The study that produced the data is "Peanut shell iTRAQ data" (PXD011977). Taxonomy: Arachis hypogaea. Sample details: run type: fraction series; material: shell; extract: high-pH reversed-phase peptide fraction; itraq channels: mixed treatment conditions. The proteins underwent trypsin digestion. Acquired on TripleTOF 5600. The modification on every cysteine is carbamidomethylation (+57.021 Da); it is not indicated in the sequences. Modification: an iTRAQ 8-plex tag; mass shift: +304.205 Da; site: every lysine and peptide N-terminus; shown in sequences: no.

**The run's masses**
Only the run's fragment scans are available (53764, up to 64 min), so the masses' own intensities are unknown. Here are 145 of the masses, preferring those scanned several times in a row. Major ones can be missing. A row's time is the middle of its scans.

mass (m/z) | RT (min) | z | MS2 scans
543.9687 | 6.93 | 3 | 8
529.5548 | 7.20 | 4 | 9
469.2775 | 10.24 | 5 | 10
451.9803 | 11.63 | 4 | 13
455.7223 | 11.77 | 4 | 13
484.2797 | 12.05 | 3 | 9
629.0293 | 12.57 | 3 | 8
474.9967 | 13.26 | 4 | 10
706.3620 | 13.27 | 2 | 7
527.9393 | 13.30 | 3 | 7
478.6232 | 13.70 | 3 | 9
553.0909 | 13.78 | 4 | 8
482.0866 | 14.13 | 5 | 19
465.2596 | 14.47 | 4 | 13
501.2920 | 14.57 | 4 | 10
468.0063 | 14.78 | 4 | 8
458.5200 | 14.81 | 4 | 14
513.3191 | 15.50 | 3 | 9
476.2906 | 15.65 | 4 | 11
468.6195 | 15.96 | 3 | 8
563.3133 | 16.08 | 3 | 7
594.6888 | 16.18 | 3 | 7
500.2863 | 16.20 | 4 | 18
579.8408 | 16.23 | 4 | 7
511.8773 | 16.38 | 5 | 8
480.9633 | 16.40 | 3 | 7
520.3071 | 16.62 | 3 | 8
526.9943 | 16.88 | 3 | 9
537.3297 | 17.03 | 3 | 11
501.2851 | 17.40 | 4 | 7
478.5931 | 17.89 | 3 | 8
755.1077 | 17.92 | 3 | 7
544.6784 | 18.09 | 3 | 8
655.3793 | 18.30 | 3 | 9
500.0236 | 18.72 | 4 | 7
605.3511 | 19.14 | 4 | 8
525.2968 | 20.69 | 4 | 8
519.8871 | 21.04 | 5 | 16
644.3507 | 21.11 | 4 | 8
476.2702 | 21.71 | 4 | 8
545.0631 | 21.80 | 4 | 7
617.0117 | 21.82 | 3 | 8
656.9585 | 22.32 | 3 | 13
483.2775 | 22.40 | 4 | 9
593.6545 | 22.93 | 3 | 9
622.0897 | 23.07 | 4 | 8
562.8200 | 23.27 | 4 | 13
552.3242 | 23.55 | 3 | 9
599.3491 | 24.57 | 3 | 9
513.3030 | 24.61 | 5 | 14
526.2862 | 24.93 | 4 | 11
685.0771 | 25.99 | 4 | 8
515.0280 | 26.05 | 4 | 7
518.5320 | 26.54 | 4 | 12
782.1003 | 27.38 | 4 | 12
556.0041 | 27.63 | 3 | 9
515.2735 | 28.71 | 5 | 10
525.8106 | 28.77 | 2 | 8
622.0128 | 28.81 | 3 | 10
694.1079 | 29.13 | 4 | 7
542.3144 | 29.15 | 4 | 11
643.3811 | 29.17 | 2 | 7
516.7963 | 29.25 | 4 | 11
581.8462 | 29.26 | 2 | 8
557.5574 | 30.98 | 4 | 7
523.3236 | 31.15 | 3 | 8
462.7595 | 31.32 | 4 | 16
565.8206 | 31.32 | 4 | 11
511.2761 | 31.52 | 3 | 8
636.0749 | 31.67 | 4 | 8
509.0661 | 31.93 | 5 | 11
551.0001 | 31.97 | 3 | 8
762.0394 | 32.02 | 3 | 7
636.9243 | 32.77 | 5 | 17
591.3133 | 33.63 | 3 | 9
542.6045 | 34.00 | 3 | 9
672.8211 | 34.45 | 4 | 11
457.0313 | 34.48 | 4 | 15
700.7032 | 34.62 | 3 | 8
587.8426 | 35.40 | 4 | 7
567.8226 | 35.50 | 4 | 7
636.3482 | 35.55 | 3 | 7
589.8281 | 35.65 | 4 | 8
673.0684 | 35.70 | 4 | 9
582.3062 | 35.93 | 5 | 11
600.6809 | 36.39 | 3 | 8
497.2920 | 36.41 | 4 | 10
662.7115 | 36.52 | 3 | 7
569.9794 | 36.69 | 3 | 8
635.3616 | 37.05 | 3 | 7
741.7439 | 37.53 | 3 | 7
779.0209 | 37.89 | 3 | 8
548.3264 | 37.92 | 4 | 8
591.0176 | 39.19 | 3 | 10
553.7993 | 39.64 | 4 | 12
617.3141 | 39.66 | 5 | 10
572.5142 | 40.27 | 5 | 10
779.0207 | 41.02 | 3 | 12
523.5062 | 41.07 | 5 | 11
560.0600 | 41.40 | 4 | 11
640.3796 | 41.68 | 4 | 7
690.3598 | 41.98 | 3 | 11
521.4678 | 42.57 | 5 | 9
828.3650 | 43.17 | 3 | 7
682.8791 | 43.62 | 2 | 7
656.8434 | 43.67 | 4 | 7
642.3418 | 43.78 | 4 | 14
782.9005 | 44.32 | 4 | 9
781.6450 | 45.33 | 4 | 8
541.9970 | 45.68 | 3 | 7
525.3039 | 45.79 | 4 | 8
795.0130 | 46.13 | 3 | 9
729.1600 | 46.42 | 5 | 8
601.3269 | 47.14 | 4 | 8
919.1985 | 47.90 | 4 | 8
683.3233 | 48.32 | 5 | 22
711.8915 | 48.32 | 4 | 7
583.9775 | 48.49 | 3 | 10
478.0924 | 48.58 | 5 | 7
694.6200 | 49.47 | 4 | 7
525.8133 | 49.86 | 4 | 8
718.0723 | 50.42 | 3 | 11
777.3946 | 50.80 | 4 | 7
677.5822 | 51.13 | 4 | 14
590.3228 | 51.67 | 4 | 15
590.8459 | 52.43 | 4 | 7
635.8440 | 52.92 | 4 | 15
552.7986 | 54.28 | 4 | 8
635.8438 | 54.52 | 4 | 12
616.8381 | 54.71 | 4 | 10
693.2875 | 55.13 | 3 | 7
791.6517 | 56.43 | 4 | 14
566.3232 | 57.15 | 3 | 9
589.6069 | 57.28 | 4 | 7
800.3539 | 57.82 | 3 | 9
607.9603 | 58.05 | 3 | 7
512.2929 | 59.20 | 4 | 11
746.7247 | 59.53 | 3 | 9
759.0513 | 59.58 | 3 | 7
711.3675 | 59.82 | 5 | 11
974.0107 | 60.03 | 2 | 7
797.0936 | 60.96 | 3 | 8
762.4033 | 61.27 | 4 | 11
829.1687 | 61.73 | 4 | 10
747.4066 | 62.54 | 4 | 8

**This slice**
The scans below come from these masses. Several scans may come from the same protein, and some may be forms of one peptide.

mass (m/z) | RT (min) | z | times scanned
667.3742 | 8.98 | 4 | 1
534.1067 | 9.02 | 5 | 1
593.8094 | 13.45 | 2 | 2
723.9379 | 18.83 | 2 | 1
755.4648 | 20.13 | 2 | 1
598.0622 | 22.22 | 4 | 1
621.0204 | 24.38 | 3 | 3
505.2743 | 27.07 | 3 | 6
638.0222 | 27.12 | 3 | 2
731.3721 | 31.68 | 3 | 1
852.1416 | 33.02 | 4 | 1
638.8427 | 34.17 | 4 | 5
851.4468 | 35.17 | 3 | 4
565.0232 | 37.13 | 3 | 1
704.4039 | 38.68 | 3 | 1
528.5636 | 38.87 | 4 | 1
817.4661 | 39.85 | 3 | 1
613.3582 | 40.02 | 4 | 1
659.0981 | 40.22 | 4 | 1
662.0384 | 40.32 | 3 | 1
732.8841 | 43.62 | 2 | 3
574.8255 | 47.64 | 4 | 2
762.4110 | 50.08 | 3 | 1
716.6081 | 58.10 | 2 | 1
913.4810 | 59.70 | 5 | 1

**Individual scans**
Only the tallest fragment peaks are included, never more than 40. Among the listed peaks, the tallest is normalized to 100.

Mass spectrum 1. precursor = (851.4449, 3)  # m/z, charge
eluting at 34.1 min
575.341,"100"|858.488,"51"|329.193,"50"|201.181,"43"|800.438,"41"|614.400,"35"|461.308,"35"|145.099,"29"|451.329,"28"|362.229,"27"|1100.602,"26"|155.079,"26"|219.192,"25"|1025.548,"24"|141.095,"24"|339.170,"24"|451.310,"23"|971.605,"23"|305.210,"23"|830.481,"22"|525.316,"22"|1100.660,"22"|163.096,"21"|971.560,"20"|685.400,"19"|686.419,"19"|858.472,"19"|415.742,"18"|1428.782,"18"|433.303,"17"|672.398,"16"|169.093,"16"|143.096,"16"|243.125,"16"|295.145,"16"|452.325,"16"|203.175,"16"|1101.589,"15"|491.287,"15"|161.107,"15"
Fragment assignments:
305.210 whole tag
362.229 b1
433.303 a2
451.310 y1
461.308 b2
575.341 b3
672.398 b4
800.438 y4
830.481 a5
858.472 b5
971.560 b6
1025.548 y7
1100.602 b7
Peptide: GVNPWIEVDGGVGPAN[Deamidated]AYK
Confidence in the match: 90%
Other contenders: -

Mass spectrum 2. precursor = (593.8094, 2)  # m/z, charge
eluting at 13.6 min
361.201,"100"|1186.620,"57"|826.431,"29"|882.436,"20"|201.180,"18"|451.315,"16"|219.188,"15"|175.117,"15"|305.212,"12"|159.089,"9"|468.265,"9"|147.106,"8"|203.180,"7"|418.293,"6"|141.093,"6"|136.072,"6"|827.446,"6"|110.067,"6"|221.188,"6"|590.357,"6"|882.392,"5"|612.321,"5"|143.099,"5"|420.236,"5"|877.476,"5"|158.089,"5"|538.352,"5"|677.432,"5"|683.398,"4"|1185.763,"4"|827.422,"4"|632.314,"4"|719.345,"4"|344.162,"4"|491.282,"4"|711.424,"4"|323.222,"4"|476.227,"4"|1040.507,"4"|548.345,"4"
Fragment assignments:
175.117 y1
305.212 whole tag
361.201 y2
476.227 y3
612.321 b3
632.314 y5
719.345 y6
826.431 b5
1186.620 precursor
Peptide: YSGVDWR
Confidence in the match: 99%
Other contenders: -

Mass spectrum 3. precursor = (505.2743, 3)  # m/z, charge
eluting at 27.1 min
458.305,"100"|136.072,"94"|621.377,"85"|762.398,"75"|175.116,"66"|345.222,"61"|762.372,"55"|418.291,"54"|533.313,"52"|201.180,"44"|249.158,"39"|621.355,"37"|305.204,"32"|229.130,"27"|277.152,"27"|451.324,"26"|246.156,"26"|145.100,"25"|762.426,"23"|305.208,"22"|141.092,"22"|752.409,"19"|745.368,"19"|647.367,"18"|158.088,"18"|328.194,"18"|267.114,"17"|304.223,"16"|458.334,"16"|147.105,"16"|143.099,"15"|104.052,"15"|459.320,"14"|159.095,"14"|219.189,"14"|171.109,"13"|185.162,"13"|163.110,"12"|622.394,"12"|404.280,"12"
Fragment assignments:
104.052 Imm-M
136.072 Imm-Y
175.116 y1
229.130 y2-NH3
246.156 y2
249.158 int. YL-CO
277.152 int. YL
328.194 y3-NH3
345.222 y3
418.291 b1
458.305 y4
533.313 b2
621.377 y5
647.367 b3
745.368 b4-NH3
752.409 y6
762.398 b4
Peptide: LDNDMYLVAR
Confidence in the match: 99%
Other contenders: -

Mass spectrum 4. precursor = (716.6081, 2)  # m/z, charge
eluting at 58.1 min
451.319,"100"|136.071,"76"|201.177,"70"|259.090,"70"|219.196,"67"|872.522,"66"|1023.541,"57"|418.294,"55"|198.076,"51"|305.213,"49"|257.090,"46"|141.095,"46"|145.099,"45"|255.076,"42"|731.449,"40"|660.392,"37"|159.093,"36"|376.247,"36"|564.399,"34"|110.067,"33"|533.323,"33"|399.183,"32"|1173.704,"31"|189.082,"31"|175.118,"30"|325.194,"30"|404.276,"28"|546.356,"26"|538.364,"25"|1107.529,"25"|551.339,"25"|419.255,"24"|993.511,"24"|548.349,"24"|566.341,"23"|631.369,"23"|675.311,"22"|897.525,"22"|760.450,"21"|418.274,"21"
Fragment assignments: -
Peptide: unassigned

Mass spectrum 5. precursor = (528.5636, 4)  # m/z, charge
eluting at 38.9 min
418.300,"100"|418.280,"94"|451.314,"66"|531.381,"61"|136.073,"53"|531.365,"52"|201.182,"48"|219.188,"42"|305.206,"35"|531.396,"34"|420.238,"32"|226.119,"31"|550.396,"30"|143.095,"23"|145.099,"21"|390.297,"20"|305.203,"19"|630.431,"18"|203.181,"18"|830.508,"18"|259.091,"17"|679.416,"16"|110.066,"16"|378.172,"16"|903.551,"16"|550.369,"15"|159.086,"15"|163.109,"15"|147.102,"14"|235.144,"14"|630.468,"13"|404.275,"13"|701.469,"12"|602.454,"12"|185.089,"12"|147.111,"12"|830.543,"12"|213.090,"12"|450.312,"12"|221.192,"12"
Fragment assignments:
136.073 Imm-Y
390.297 a1
418.300 b1
451.314 y1
531.381 b2
550.396 y2
602.454 a3
679.416 y3
830.543 b5
Peptide: LLVAEYVDPQEVK
Confidence in the match: 98%
Other contenders: -

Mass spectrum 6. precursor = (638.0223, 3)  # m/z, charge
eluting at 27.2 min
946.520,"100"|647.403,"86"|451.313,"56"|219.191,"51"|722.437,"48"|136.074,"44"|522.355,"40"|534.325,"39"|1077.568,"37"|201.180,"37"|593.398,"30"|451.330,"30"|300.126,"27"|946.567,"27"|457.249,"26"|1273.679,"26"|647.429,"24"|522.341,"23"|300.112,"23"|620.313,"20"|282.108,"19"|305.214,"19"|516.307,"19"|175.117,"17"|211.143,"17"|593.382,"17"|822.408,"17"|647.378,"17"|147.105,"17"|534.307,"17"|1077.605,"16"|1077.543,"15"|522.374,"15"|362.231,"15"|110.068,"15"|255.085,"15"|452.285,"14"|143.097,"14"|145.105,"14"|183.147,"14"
Fragment assignments:
211.143 int. LP
305.214 whole tag
362.231 b1
451.313 y1
516.307 b3-H2O
522.355 y2
534.325 b3
593.398 y3
647.403 b4
722.437 y4
946.520 b7
1077.543 b8
Peptide: GATLPSDMLEAAK
Confidence in the match: 99%
Other contenders: -

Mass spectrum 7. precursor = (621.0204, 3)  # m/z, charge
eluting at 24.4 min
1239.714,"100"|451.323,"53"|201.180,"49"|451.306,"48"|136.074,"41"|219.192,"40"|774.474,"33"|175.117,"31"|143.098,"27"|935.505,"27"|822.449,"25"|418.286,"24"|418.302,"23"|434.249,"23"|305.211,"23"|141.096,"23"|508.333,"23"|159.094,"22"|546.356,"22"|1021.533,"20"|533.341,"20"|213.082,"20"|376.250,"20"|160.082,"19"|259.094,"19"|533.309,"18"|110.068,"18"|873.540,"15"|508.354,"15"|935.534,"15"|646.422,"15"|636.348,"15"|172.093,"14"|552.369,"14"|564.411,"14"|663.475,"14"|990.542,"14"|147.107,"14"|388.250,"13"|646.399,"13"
Fragment assignments:
136.074 Imm-Y
305.211 whole tag
451.323 y1
508.333 y2
546.356 b2
774.474 b4
990.542 b6
Peptide: QILDESYSLGK
Confidence in the match: 98%
Other contenders: -

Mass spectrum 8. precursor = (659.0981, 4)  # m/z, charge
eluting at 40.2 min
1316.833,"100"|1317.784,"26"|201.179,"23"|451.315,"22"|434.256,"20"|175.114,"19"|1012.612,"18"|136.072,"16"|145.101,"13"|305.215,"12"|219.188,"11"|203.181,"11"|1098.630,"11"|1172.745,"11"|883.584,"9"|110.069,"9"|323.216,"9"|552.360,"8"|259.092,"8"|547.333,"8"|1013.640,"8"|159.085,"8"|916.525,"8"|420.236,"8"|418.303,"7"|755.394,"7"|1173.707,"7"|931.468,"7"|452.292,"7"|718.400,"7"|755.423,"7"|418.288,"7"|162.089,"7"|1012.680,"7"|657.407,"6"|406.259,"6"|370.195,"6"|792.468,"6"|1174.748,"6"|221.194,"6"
Fragment assignments: -
Peptide: no peptide assigned

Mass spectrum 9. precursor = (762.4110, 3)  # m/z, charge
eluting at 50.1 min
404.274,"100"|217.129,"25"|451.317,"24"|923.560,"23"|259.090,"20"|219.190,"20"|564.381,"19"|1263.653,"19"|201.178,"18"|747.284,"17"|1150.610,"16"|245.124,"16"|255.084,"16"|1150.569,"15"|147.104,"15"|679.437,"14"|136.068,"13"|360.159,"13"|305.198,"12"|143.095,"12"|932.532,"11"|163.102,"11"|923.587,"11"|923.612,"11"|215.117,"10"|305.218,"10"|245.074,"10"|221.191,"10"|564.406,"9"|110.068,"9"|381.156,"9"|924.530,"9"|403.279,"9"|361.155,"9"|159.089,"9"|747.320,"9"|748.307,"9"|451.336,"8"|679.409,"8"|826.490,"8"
Fragment assignments:
305.218 whole tag
360.159 int. PFD
451.317 y1
564.406 y2
679.437 y3
747.284 int. PFEEED
826.490 y4
923.560 y5
1150.569 b7
1263.653 b8
Peptide: VPFEEEDLVPFDLK
Confidence in the match: 99%
Other contenders: -

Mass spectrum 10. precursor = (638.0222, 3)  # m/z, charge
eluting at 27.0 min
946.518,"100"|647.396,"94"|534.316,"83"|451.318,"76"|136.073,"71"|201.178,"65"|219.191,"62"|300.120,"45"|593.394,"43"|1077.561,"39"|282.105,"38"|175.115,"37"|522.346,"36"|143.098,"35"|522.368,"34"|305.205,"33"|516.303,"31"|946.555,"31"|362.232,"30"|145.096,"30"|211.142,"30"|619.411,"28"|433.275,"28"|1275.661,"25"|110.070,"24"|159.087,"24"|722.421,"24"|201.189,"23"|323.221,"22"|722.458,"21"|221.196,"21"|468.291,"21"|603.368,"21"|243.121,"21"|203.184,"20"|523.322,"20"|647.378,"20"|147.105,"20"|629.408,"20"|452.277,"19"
Same precursor as scan 6 and at about the same time. The peaks in common include scan 6's b3, b4, b7, b8, y1, y2, y3 and y4.
Fragment assignments:
282.105 int. PSD-H2O
300.120 int. PSD
362.232 b1
433.275 b2
451.318 y1
516.303 b3-H2O
522.346 y2
534.316 b3
593.394 y3
619.411 a4
647.396 b4
722.421 y4
946.518 b7
1077.561 b8
Peptide: GATLPSDMLEAAK
Confidence in the match: 99%
Other contenders: -

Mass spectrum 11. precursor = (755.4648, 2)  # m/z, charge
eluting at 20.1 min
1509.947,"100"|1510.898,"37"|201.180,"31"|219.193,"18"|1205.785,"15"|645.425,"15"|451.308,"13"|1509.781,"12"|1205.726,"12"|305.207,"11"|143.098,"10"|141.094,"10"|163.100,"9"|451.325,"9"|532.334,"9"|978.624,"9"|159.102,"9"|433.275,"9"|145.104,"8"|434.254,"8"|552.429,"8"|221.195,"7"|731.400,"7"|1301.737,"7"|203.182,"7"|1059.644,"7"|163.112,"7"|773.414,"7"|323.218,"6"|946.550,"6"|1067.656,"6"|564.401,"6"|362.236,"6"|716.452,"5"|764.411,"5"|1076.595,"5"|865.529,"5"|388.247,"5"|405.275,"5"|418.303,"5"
Fragment assignments:
362.236 b1
405.275 a2
433.275 b2
451.325 y1
532.334 b3
564.401 y2
645.425 b4
716.452 b5
865.529 y5
946.550 b7
978.624 y6
1059.644 b8
1509.947 precursor
Peptide: GAVLATELK
Confidence in the match: 99%
Other contenders: -

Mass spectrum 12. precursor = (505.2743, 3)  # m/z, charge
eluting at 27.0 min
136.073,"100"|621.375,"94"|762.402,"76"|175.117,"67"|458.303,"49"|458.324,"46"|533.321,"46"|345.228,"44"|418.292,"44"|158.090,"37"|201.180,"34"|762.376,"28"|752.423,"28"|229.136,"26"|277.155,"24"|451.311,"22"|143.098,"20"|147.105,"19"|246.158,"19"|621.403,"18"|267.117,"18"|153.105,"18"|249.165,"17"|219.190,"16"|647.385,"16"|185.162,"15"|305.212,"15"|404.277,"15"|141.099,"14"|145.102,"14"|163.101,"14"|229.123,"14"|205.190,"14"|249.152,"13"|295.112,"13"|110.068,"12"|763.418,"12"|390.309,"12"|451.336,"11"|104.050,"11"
Same precursor as scan 3 and at about the same time. The peaks in common include that scan's b2, b4, y1, y2, y3, y4, y5 and y6.
Fragment assignments:
104.050 Imm-M
136.073 Imm-Y
158.090 y1-NH3
175.117 y1
246.158 y2
267.117 int. MY-CO
277.155 int. YL
295.112 int. MY
305.212 whole tag
345.228 y3
390.309 a1
418.292 b1
458.303 y4
533.321 b2
621.375 y5
752.423 y6
762.402 b4
Peptide: LDNDMYLVAR
Confidence in the match: 99%
Other contenders: -

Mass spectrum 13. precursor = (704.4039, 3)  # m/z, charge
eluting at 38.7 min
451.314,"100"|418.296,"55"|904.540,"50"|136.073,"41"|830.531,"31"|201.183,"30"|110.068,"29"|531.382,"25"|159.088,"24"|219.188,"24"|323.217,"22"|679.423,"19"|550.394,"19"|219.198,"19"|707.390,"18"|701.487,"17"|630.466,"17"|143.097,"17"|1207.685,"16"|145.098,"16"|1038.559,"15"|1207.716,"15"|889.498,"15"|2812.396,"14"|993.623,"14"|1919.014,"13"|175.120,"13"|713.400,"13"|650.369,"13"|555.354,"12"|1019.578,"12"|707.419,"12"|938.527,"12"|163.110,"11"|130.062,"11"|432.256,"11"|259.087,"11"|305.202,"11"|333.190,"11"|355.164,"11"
The same neutral mass as scan 5, at another charge and at about the same time. Shared peaks include that scan's b1, b2, b5, y1, y2 and y3.
Fragment assignments:
136.073 Imm-Y
355.164 int. PQE
418.296 b1
451.314 y1
531.382 b2
550.394 y2
679.423 y3
701.487 b4
830.531 b5
904.540 y5
1019.578 y6
1207.685 b8
Peptide: LLVAEYVDPQEVK
Confidence in the match: 99%
Other contenders: -

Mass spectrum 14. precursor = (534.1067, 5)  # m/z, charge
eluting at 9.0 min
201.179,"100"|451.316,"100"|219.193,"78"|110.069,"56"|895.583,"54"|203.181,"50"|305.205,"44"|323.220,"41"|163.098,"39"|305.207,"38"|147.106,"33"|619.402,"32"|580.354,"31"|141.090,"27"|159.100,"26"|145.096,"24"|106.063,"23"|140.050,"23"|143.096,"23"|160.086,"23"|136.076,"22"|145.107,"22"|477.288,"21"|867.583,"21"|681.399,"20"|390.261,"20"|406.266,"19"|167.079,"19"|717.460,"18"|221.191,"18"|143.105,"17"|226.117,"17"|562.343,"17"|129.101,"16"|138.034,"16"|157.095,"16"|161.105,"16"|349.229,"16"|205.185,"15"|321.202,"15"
Fragment assignments:
406.266 b1
451.316 y1
562.343 y2-H2O
580.354 y2
681.399 y3
867.583 a3
895.583 b3
Peptide: TGKPSSTSSGSSSILTEK
Confidence in the match: 90%
Other contenders: -

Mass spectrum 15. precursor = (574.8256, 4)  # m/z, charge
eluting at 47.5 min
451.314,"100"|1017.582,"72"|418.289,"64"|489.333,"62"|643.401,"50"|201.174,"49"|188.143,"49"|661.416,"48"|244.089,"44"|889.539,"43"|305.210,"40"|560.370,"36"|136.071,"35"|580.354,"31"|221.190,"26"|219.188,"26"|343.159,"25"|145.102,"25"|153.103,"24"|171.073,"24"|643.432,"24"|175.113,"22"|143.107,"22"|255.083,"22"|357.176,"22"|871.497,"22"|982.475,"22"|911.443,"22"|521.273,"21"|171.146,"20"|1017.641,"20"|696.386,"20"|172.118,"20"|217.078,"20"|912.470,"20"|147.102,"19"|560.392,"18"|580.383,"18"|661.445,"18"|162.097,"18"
Fragment assignments:
305.210 whole tag
343.159 int. DQV
357.176 int. LDQ
418.289 b1
451.314 y1
489.333 b2
560.370 b3
580.354 y2
643.401 b4-H2O
661.416 b4
889.539 b6
911.443 y5
982.475 y6
1017.582 b7
Peptide: LAATLDQVVVATDDEK
Confidence in the match: 99%
Other contenders: -

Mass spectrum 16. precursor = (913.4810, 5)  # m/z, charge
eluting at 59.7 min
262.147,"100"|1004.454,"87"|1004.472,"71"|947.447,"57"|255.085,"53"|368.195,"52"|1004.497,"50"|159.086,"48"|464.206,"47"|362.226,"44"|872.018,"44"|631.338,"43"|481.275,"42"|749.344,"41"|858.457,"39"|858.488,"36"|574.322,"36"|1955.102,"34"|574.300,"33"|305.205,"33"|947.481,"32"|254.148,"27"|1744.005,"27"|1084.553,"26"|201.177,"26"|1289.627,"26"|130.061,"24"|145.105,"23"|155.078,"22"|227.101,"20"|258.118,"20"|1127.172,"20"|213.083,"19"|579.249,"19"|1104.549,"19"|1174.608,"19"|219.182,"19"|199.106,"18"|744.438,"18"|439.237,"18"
Fragment assignments:
254.148 int. PGV
262.147 y2
368.195 int. PGVN
464.206 y4
481.275 int. PGVNI
574.322 b3
631.338 b4
749.344 y7
858.457 b6
872.018 b11++
947.447 y9
1004.472 y10
1084.553 b8
1955.102 b13
Peptide: GPN[Deamidated]GLNPEILKPDLIAPGVNILAAWTDAVGPTGLDSDSR
Confidence in the match: 85%
Other contenders: -

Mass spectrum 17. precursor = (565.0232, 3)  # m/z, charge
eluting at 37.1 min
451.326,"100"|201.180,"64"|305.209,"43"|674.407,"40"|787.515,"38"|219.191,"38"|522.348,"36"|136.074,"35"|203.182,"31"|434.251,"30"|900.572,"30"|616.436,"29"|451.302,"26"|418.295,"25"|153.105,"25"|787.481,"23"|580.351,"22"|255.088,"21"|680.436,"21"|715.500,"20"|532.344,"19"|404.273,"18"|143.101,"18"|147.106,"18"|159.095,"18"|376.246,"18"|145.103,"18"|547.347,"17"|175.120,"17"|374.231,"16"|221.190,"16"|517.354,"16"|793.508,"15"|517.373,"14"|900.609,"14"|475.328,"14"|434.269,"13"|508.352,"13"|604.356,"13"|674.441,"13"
Fragment assignments:
418.295 b1
451.326 y1
522.348 y2
532.344 b3
674.407 b5
680.436 y4
793.508 y5
900.572 b7
Peptide: IGGAALLISAAK
Confidence in the match: 99%
Other contenders: -

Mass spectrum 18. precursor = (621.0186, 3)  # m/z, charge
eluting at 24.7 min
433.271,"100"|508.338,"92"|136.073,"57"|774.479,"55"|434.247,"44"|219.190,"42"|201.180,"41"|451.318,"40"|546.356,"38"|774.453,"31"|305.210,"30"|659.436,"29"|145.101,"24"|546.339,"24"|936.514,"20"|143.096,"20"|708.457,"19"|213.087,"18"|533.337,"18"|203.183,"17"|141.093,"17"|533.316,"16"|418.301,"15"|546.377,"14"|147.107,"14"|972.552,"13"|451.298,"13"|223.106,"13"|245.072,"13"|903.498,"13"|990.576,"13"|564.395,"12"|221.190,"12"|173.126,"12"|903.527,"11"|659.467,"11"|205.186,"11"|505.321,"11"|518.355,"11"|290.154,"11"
The same precursor as scan 7 and at about the same time. The peaks in common include that scan's b2, b4, y1 and y2.
Fragment assignments:
136.073 Imm-Y
305.210 whole tag
433.271 b1
451.318 y1
508.338 y2
518.355 a2
546.356 b2
659.436 b3
708.457 y4
774.479 b4
903.498 b5
Peptide: QILDESYSLGK
Confidence in the match: 99%
Other contenders: -

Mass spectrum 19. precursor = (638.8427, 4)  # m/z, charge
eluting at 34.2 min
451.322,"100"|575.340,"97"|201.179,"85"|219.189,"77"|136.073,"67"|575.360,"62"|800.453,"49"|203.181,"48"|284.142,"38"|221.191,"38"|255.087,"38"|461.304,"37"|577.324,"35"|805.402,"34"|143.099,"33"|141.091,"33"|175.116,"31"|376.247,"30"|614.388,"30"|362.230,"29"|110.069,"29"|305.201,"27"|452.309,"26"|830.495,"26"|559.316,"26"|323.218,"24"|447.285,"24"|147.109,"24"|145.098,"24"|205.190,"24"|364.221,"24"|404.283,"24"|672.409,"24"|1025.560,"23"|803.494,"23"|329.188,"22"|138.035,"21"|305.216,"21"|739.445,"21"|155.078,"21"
The same neutral mass as scan 1, in a different charge state and at about the same time. Shared peaks include scan 1's b1, b2, b3, b4, y1, y4 and y7.
Fragment assignments:
305.216 whole tag
362.230 b1
451.322 y1
461.304 b2
575.340 b3
614.388 y2
672.409 b4
800.453 y4
1025.560 y7
Peptide: GVNPWIEVDGGVGPAN[Deamidated]AYK
Confidence in the match: 85%
Other contenders: -

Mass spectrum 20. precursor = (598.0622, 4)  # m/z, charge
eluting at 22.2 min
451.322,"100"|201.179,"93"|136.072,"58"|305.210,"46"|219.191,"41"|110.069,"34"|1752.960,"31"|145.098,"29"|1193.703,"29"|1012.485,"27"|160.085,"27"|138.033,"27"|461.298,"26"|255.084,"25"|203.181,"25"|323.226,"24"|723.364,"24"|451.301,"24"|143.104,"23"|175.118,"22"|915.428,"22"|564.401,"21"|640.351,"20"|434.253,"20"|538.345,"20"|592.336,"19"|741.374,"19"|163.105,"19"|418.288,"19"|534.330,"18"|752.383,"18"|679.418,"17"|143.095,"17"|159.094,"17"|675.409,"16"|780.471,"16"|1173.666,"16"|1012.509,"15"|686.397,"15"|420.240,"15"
Fragment assignments:
175.118 y1
305.210 whole tag
723.364 b4-H2O
741.374 b4
915.428 y7
1012.485 y8
Peptide: YDGTFGKPYGEDYIR
Confidence in the match: 90%
Other contenders: -

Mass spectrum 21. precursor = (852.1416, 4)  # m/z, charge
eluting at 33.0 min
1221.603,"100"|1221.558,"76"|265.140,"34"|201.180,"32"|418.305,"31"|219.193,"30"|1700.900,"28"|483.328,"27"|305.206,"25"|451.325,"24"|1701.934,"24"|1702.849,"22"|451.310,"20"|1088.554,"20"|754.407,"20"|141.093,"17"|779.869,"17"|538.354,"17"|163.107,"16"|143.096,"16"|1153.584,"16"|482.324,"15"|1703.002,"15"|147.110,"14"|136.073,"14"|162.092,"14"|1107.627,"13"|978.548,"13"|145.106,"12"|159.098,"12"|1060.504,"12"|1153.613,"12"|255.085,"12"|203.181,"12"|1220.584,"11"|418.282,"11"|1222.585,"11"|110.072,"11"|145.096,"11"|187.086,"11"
Fragment assignments:
110.072 Imm-H
136.073 Imm-Y
418.305 b1
451.325 y1
754.407 y4
779.869 b11++
Peptide: IPDCNLEHSMGPYGENIAEGYGDMK
Confidence in the match: 60%
Other contenders: -

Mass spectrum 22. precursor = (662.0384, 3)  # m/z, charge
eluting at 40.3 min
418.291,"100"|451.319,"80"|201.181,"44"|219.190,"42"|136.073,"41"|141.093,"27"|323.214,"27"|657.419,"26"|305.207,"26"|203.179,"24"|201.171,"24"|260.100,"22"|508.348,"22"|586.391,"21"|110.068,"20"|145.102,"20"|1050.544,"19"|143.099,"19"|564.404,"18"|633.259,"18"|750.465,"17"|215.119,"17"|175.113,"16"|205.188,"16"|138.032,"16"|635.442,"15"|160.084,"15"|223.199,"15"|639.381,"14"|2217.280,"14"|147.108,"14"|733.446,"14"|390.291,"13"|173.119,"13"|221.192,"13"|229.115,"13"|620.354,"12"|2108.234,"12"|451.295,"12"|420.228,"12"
Fragment assignments:
418.291 b1
451.319 y1
564.404 y2
586.391 b3
635.442 y3
657.419 b4
733.446 y4-NH3
750.465 y4
1050.544 b7
Peptide: LPAAYDDAIDAIK
Confidence in the match: 99%
Other contenders: -

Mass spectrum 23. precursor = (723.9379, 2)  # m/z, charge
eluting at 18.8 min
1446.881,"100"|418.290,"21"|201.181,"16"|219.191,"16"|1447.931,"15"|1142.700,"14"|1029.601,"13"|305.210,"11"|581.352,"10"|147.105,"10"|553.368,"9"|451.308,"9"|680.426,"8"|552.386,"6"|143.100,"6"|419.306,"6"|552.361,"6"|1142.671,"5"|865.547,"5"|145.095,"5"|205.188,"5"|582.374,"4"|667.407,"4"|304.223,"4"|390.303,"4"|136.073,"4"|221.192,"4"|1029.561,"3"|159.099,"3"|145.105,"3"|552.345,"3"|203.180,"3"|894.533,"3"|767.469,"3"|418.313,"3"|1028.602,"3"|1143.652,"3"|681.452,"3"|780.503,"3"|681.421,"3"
Fragment assignments:
136.073 Imm-Y
305.210 whole tag
390.303 a1
418.290 b1
552.361 y2
680.426 b3
767.469 y4
1029.601 y6
1446.881 precursor
Peptide: LVYQSTK
Confidence in the match: 55%
Other contenders: -

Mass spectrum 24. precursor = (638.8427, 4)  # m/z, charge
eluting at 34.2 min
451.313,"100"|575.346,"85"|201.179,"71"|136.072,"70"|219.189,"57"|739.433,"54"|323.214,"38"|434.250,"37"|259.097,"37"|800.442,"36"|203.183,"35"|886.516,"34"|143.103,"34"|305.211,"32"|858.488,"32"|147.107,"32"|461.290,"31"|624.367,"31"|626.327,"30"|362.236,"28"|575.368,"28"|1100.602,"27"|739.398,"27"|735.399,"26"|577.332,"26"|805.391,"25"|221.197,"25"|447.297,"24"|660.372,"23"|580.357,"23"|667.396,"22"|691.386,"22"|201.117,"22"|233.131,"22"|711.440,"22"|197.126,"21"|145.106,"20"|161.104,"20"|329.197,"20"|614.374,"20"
Same precursor as scan 19 and at about the same time. Shared peaks include that scan's b1, b3, y1, y2 and y4.
Fragment assignments:
305.211 whole tag
362.236 b1
451.313 y1
575.346 b3
614.374 y2
800.442 y4
858.488 b5
1100.602 b7
Peptide: GVNPWIEVDGGVGPAN[Deamidated]AYK
Confidence in the match: 80%
Other contenders: GVNPWIEVDGGVGPANAYK picked at isotope +1 - 5%

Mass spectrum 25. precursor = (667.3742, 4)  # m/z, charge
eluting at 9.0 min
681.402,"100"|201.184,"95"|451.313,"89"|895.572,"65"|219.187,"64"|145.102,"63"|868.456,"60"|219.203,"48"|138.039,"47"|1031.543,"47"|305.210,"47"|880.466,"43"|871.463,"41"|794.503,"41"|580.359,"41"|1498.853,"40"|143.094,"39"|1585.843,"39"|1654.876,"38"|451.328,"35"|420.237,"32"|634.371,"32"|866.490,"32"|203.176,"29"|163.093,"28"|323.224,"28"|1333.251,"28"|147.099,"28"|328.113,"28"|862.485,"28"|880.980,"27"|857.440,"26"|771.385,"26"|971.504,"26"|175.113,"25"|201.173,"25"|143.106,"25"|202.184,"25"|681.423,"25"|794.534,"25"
The same neutral mass as scan 14, in a different charge state and at about the same time. Recurring here: that scan's b3, y1, y2 and y3.
Fragment assignments:
305.210 whole tag
451.313 y1
580.359 y2
634.371 b7++
681.402 y3
794.503 y4
871.463 b13-H2O++
880.466 b13++
895.572 b3
1585.843 b11
1654.876 b12-H2O
Peptide: TGKPSSTSSGSSSILTEK
Confidence in the match: 99%
Other contenders: -

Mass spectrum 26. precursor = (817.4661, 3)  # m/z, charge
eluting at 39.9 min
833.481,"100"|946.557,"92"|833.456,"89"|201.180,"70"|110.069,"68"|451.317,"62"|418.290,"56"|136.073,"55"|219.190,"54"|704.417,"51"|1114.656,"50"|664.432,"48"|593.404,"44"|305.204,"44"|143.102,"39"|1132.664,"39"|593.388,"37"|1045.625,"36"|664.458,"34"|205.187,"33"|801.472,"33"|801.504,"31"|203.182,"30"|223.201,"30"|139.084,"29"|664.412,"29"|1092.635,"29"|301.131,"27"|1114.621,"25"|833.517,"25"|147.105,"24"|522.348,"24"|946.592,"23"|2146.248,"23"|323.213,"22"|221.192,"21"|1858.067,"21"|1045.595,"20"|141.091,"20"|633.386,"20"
Fragment assignments:
110.069 Imm-H
301.131 int. YH
418.290 b1
451.317 y1
522.348 y2
593.388 y3
633.386 b3
664.432 y4
704.417 b4
801.504 y5
833.456 b5
946.557 b6
1045.625 b7
1114.656 b8-H2O
1132.664 b8
1858.067 b14
Peptide: LTNAEIVSLLQYHAAAK
Confidence in the match: 99%
Other contenders: -

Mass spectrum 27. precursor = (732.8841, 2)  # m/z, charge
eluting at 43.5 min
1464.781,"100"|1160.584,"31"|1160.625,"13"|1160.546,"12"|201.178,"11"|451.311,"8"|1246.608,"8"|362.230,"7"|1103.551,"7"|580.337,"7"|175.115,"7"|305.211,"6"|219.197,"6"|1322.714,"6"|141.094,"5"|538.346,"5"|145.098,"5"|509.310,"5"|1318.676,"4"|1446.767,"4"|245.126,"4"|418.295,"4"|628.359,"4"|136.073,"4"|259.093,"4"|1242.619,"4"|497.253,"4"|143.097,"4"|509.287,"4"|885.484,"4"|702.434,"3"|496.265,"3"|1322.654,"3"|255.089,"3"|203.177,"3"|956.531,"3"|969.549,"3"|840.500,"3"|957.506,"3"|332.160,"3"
Fragment assignments:
245.126 y2-NH3
332.160 y3-NH3
362.230 b1
509.310 b2
580.337 b3
840.500 b5
969.549 b6
1103.551 y9
1464.781 precursor
Peptide: GFAFLEFSSR
Confidence in the match: 90%
Other contenders: -

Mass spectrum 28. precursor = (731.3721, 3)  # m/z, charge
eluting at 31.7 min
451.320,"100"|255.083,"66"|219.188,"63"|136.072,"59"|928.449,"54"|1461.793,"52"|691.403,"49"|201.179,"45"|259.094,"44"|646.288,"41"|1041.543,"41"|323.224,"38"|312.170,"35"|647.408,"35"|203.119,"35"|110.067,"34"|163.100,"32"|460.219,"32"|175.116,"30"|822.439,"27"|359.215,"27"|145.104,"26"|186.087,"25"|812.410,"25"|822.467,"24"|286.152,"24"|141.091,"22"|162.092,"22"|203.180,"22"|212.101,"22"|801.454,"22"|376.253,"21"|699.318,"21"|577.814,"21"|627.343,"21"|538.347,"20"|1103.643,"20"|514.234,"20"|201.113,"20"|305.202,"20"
Fragment assignments:
175.116 y1
514.234 y4
647.408 b4
699.318 y6
812.410 y7
Peptide: TVAATTCLEELANSDHR
Confidence in the match: 80%
Other contenders: -

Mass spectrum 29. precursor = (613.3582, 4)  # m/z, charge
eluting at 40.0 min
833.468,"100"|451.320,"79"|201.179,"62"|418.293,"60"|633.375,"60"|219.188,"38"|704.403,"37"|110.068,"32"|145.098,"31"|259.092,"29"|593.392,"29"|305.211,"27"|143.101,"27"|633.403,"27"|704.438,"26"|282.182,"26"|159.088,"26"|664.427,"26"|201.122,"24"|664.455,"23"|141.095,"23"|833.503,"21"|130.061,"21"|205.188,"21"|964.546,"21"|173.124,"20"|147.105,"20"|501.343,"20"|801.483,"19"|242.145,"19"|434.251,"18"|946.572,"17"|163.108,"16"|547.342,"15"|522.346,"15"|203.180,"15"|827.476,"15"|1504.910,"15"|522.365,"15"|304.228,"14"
The same neutral mass as scan 26, in a different charge state and at about the same time. The peaks in common include that scan's b1, b3, b5, y1, y2, y3 and y4.
Fragment assignments:
305.211 whole tag
418.293 b1
451.320 y1
501.343 b2-H2O
522.346 y2
593.392 y3
633.375 b3
664.427 y4
704.438 b4
801.483 y5
833.468 b5
964.546 y6
Peptide: LTNAEIVSLLQYHAAAK
Confidence in the match: 99%
Other contenders: -

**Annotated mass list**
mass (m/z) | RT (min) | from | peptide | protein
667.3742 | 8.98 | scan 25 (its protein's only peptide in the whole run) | TGKPSSTSSGSSSILTEK | BEACH-type PH domain-containing protein (A0A444ZLJ8) (rests on one peptide)
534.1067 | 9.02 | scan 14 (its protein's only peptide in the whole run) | TGKPSSTSSGSSSILTEK | BEACH-type PH domain-containing protein (A0A444ZLJ8) (rests on one peptide)
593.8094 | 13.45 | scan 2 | YSGVDWR | Eukaryotic translation initiation factor 3 subunit D (A0A444WYH7)
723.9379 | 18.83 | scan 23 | LVYQSTK (uncertain) | -
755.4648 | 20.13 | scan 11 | GAVLATELK | Eukaryotic translation initiation factor 3 subunit D (A0A444WYH7)
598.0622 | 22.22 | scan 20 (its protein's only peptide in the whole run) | YDGTFGKPYGEDYIR | Glabrous enhancer-binding protein-like DBD domain-containing protein (A0A444YSF8) (rests on one peptide)
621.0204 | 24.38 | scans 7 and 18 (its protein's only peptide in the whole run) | QILDESYSLGK | Protein EXORDIUM (A0A445C9I2) (rests on one peptide)
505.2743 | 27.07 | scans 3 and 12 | LDNDMYLVAR | Eukaryotic translation initiation factor 3 subunit D (A0A444WYH7)
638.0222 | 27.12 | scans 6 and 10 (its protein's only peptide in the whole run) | GATLPSDMLEAAK | Protein RETICULATA (A0A445DGD2) (rests on one peptide)
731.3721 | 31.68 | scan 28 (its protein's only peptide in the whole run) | TVAATTCLEELANSDHR (uncertain) | pectinesterase (A0A445DSJ9), if the peptide is right (rests on one peptide)
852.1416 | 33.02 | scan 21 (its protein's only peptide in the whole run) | IPDCNLEHSMGPYGENIAEGYGDMK (uncertain) | SCP domain-containing protein (A0A445BAV8), if the peptide is right (rests on one peptide)
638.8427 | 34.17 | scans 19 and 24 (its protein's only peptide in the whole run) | GVNPWIEVDGGVGPAN[Deamidated]AYK | ribulose-phosphate 3-epimerase (A0A445EJH9) (rests on one peptide)
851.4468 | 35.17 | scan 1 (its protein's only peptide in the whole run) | GVNPWIEVDGGVGPAN[Deamidated]AYK | ribulose-phosphate 3-epimerase (A0A445EJH9) (rests on one peptide)
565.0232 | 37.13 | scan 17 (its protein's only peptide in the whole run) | IGGAALLISAAK | C2 domain-containing protein (A0A444ZXD0) (rests on one peptide)
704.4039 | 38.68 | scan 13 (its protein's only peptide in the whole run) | LLVAEYVDPQEVK | SAP domain-containing protein (A0A444ZXE2) (rests on one peptide)
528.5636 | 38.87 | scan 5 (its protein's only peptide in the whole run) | LLVAEYVDPQEVK | SAP domain-containing protein (A0A444ZXE2) (rests on one peptide)
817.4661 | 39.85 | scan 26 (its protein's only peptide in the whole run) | LTNAEIVSLLQYHAAAK | FAS1 domain-containing protein (A0A445DDZ5) (rests on one peptide)
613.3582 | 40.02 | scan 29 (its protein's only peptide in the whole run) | LTNAEIVSLLQYHAAAK | FAS1 domain-containing protein (A0A445DDZ5) (rests on one peptide)
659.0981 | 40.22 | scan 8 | unknown | -
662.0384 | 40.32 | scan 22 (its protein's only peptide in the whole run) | LPAAYDDAIDAIK | Alpha/beta hydrolase fold-3 domain-containing protein (A0A445E9G6) (rests on one peptide)
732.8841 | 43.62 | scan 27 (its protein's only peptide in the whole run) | GFAFLEFSSR | RRM domain-containing protein (A0A445BNN7) (rests on one peptide)
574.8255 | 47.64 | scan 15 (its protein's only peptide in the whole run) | LAATLDQVVVATDDEK | 3-deoxy-manno-octulosonate cytidylyltransferase (A0A444Y4J8) (rests on one peptide)
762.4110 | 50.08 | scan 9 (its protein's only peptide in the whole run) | VPFEEEDLVPFDLK | NADP-dependent oxidoreductase domain-containing protein (A0A444YFT9) (rests on one peptide)
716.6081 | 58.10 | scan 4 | unknown | -
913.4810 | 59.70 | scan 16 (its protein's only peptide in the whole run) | GPN[Deamidated]GLNPEILKPDLIAPGVNILAAWTDAVGPTGLDSDSR | Subtilisin-like protease SBT1.6 (A0A445A862) (rests on one peptide)

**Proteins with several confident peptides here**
- Scans 2, 3, 11 and 12: 3 peptides of Eukaryotic translation initiation factor 3 subunit D (Ahy_A10g051089, A0A444WYH7). These scans cover residues 364-373, 401-407 and 415-423 of its 567 residues.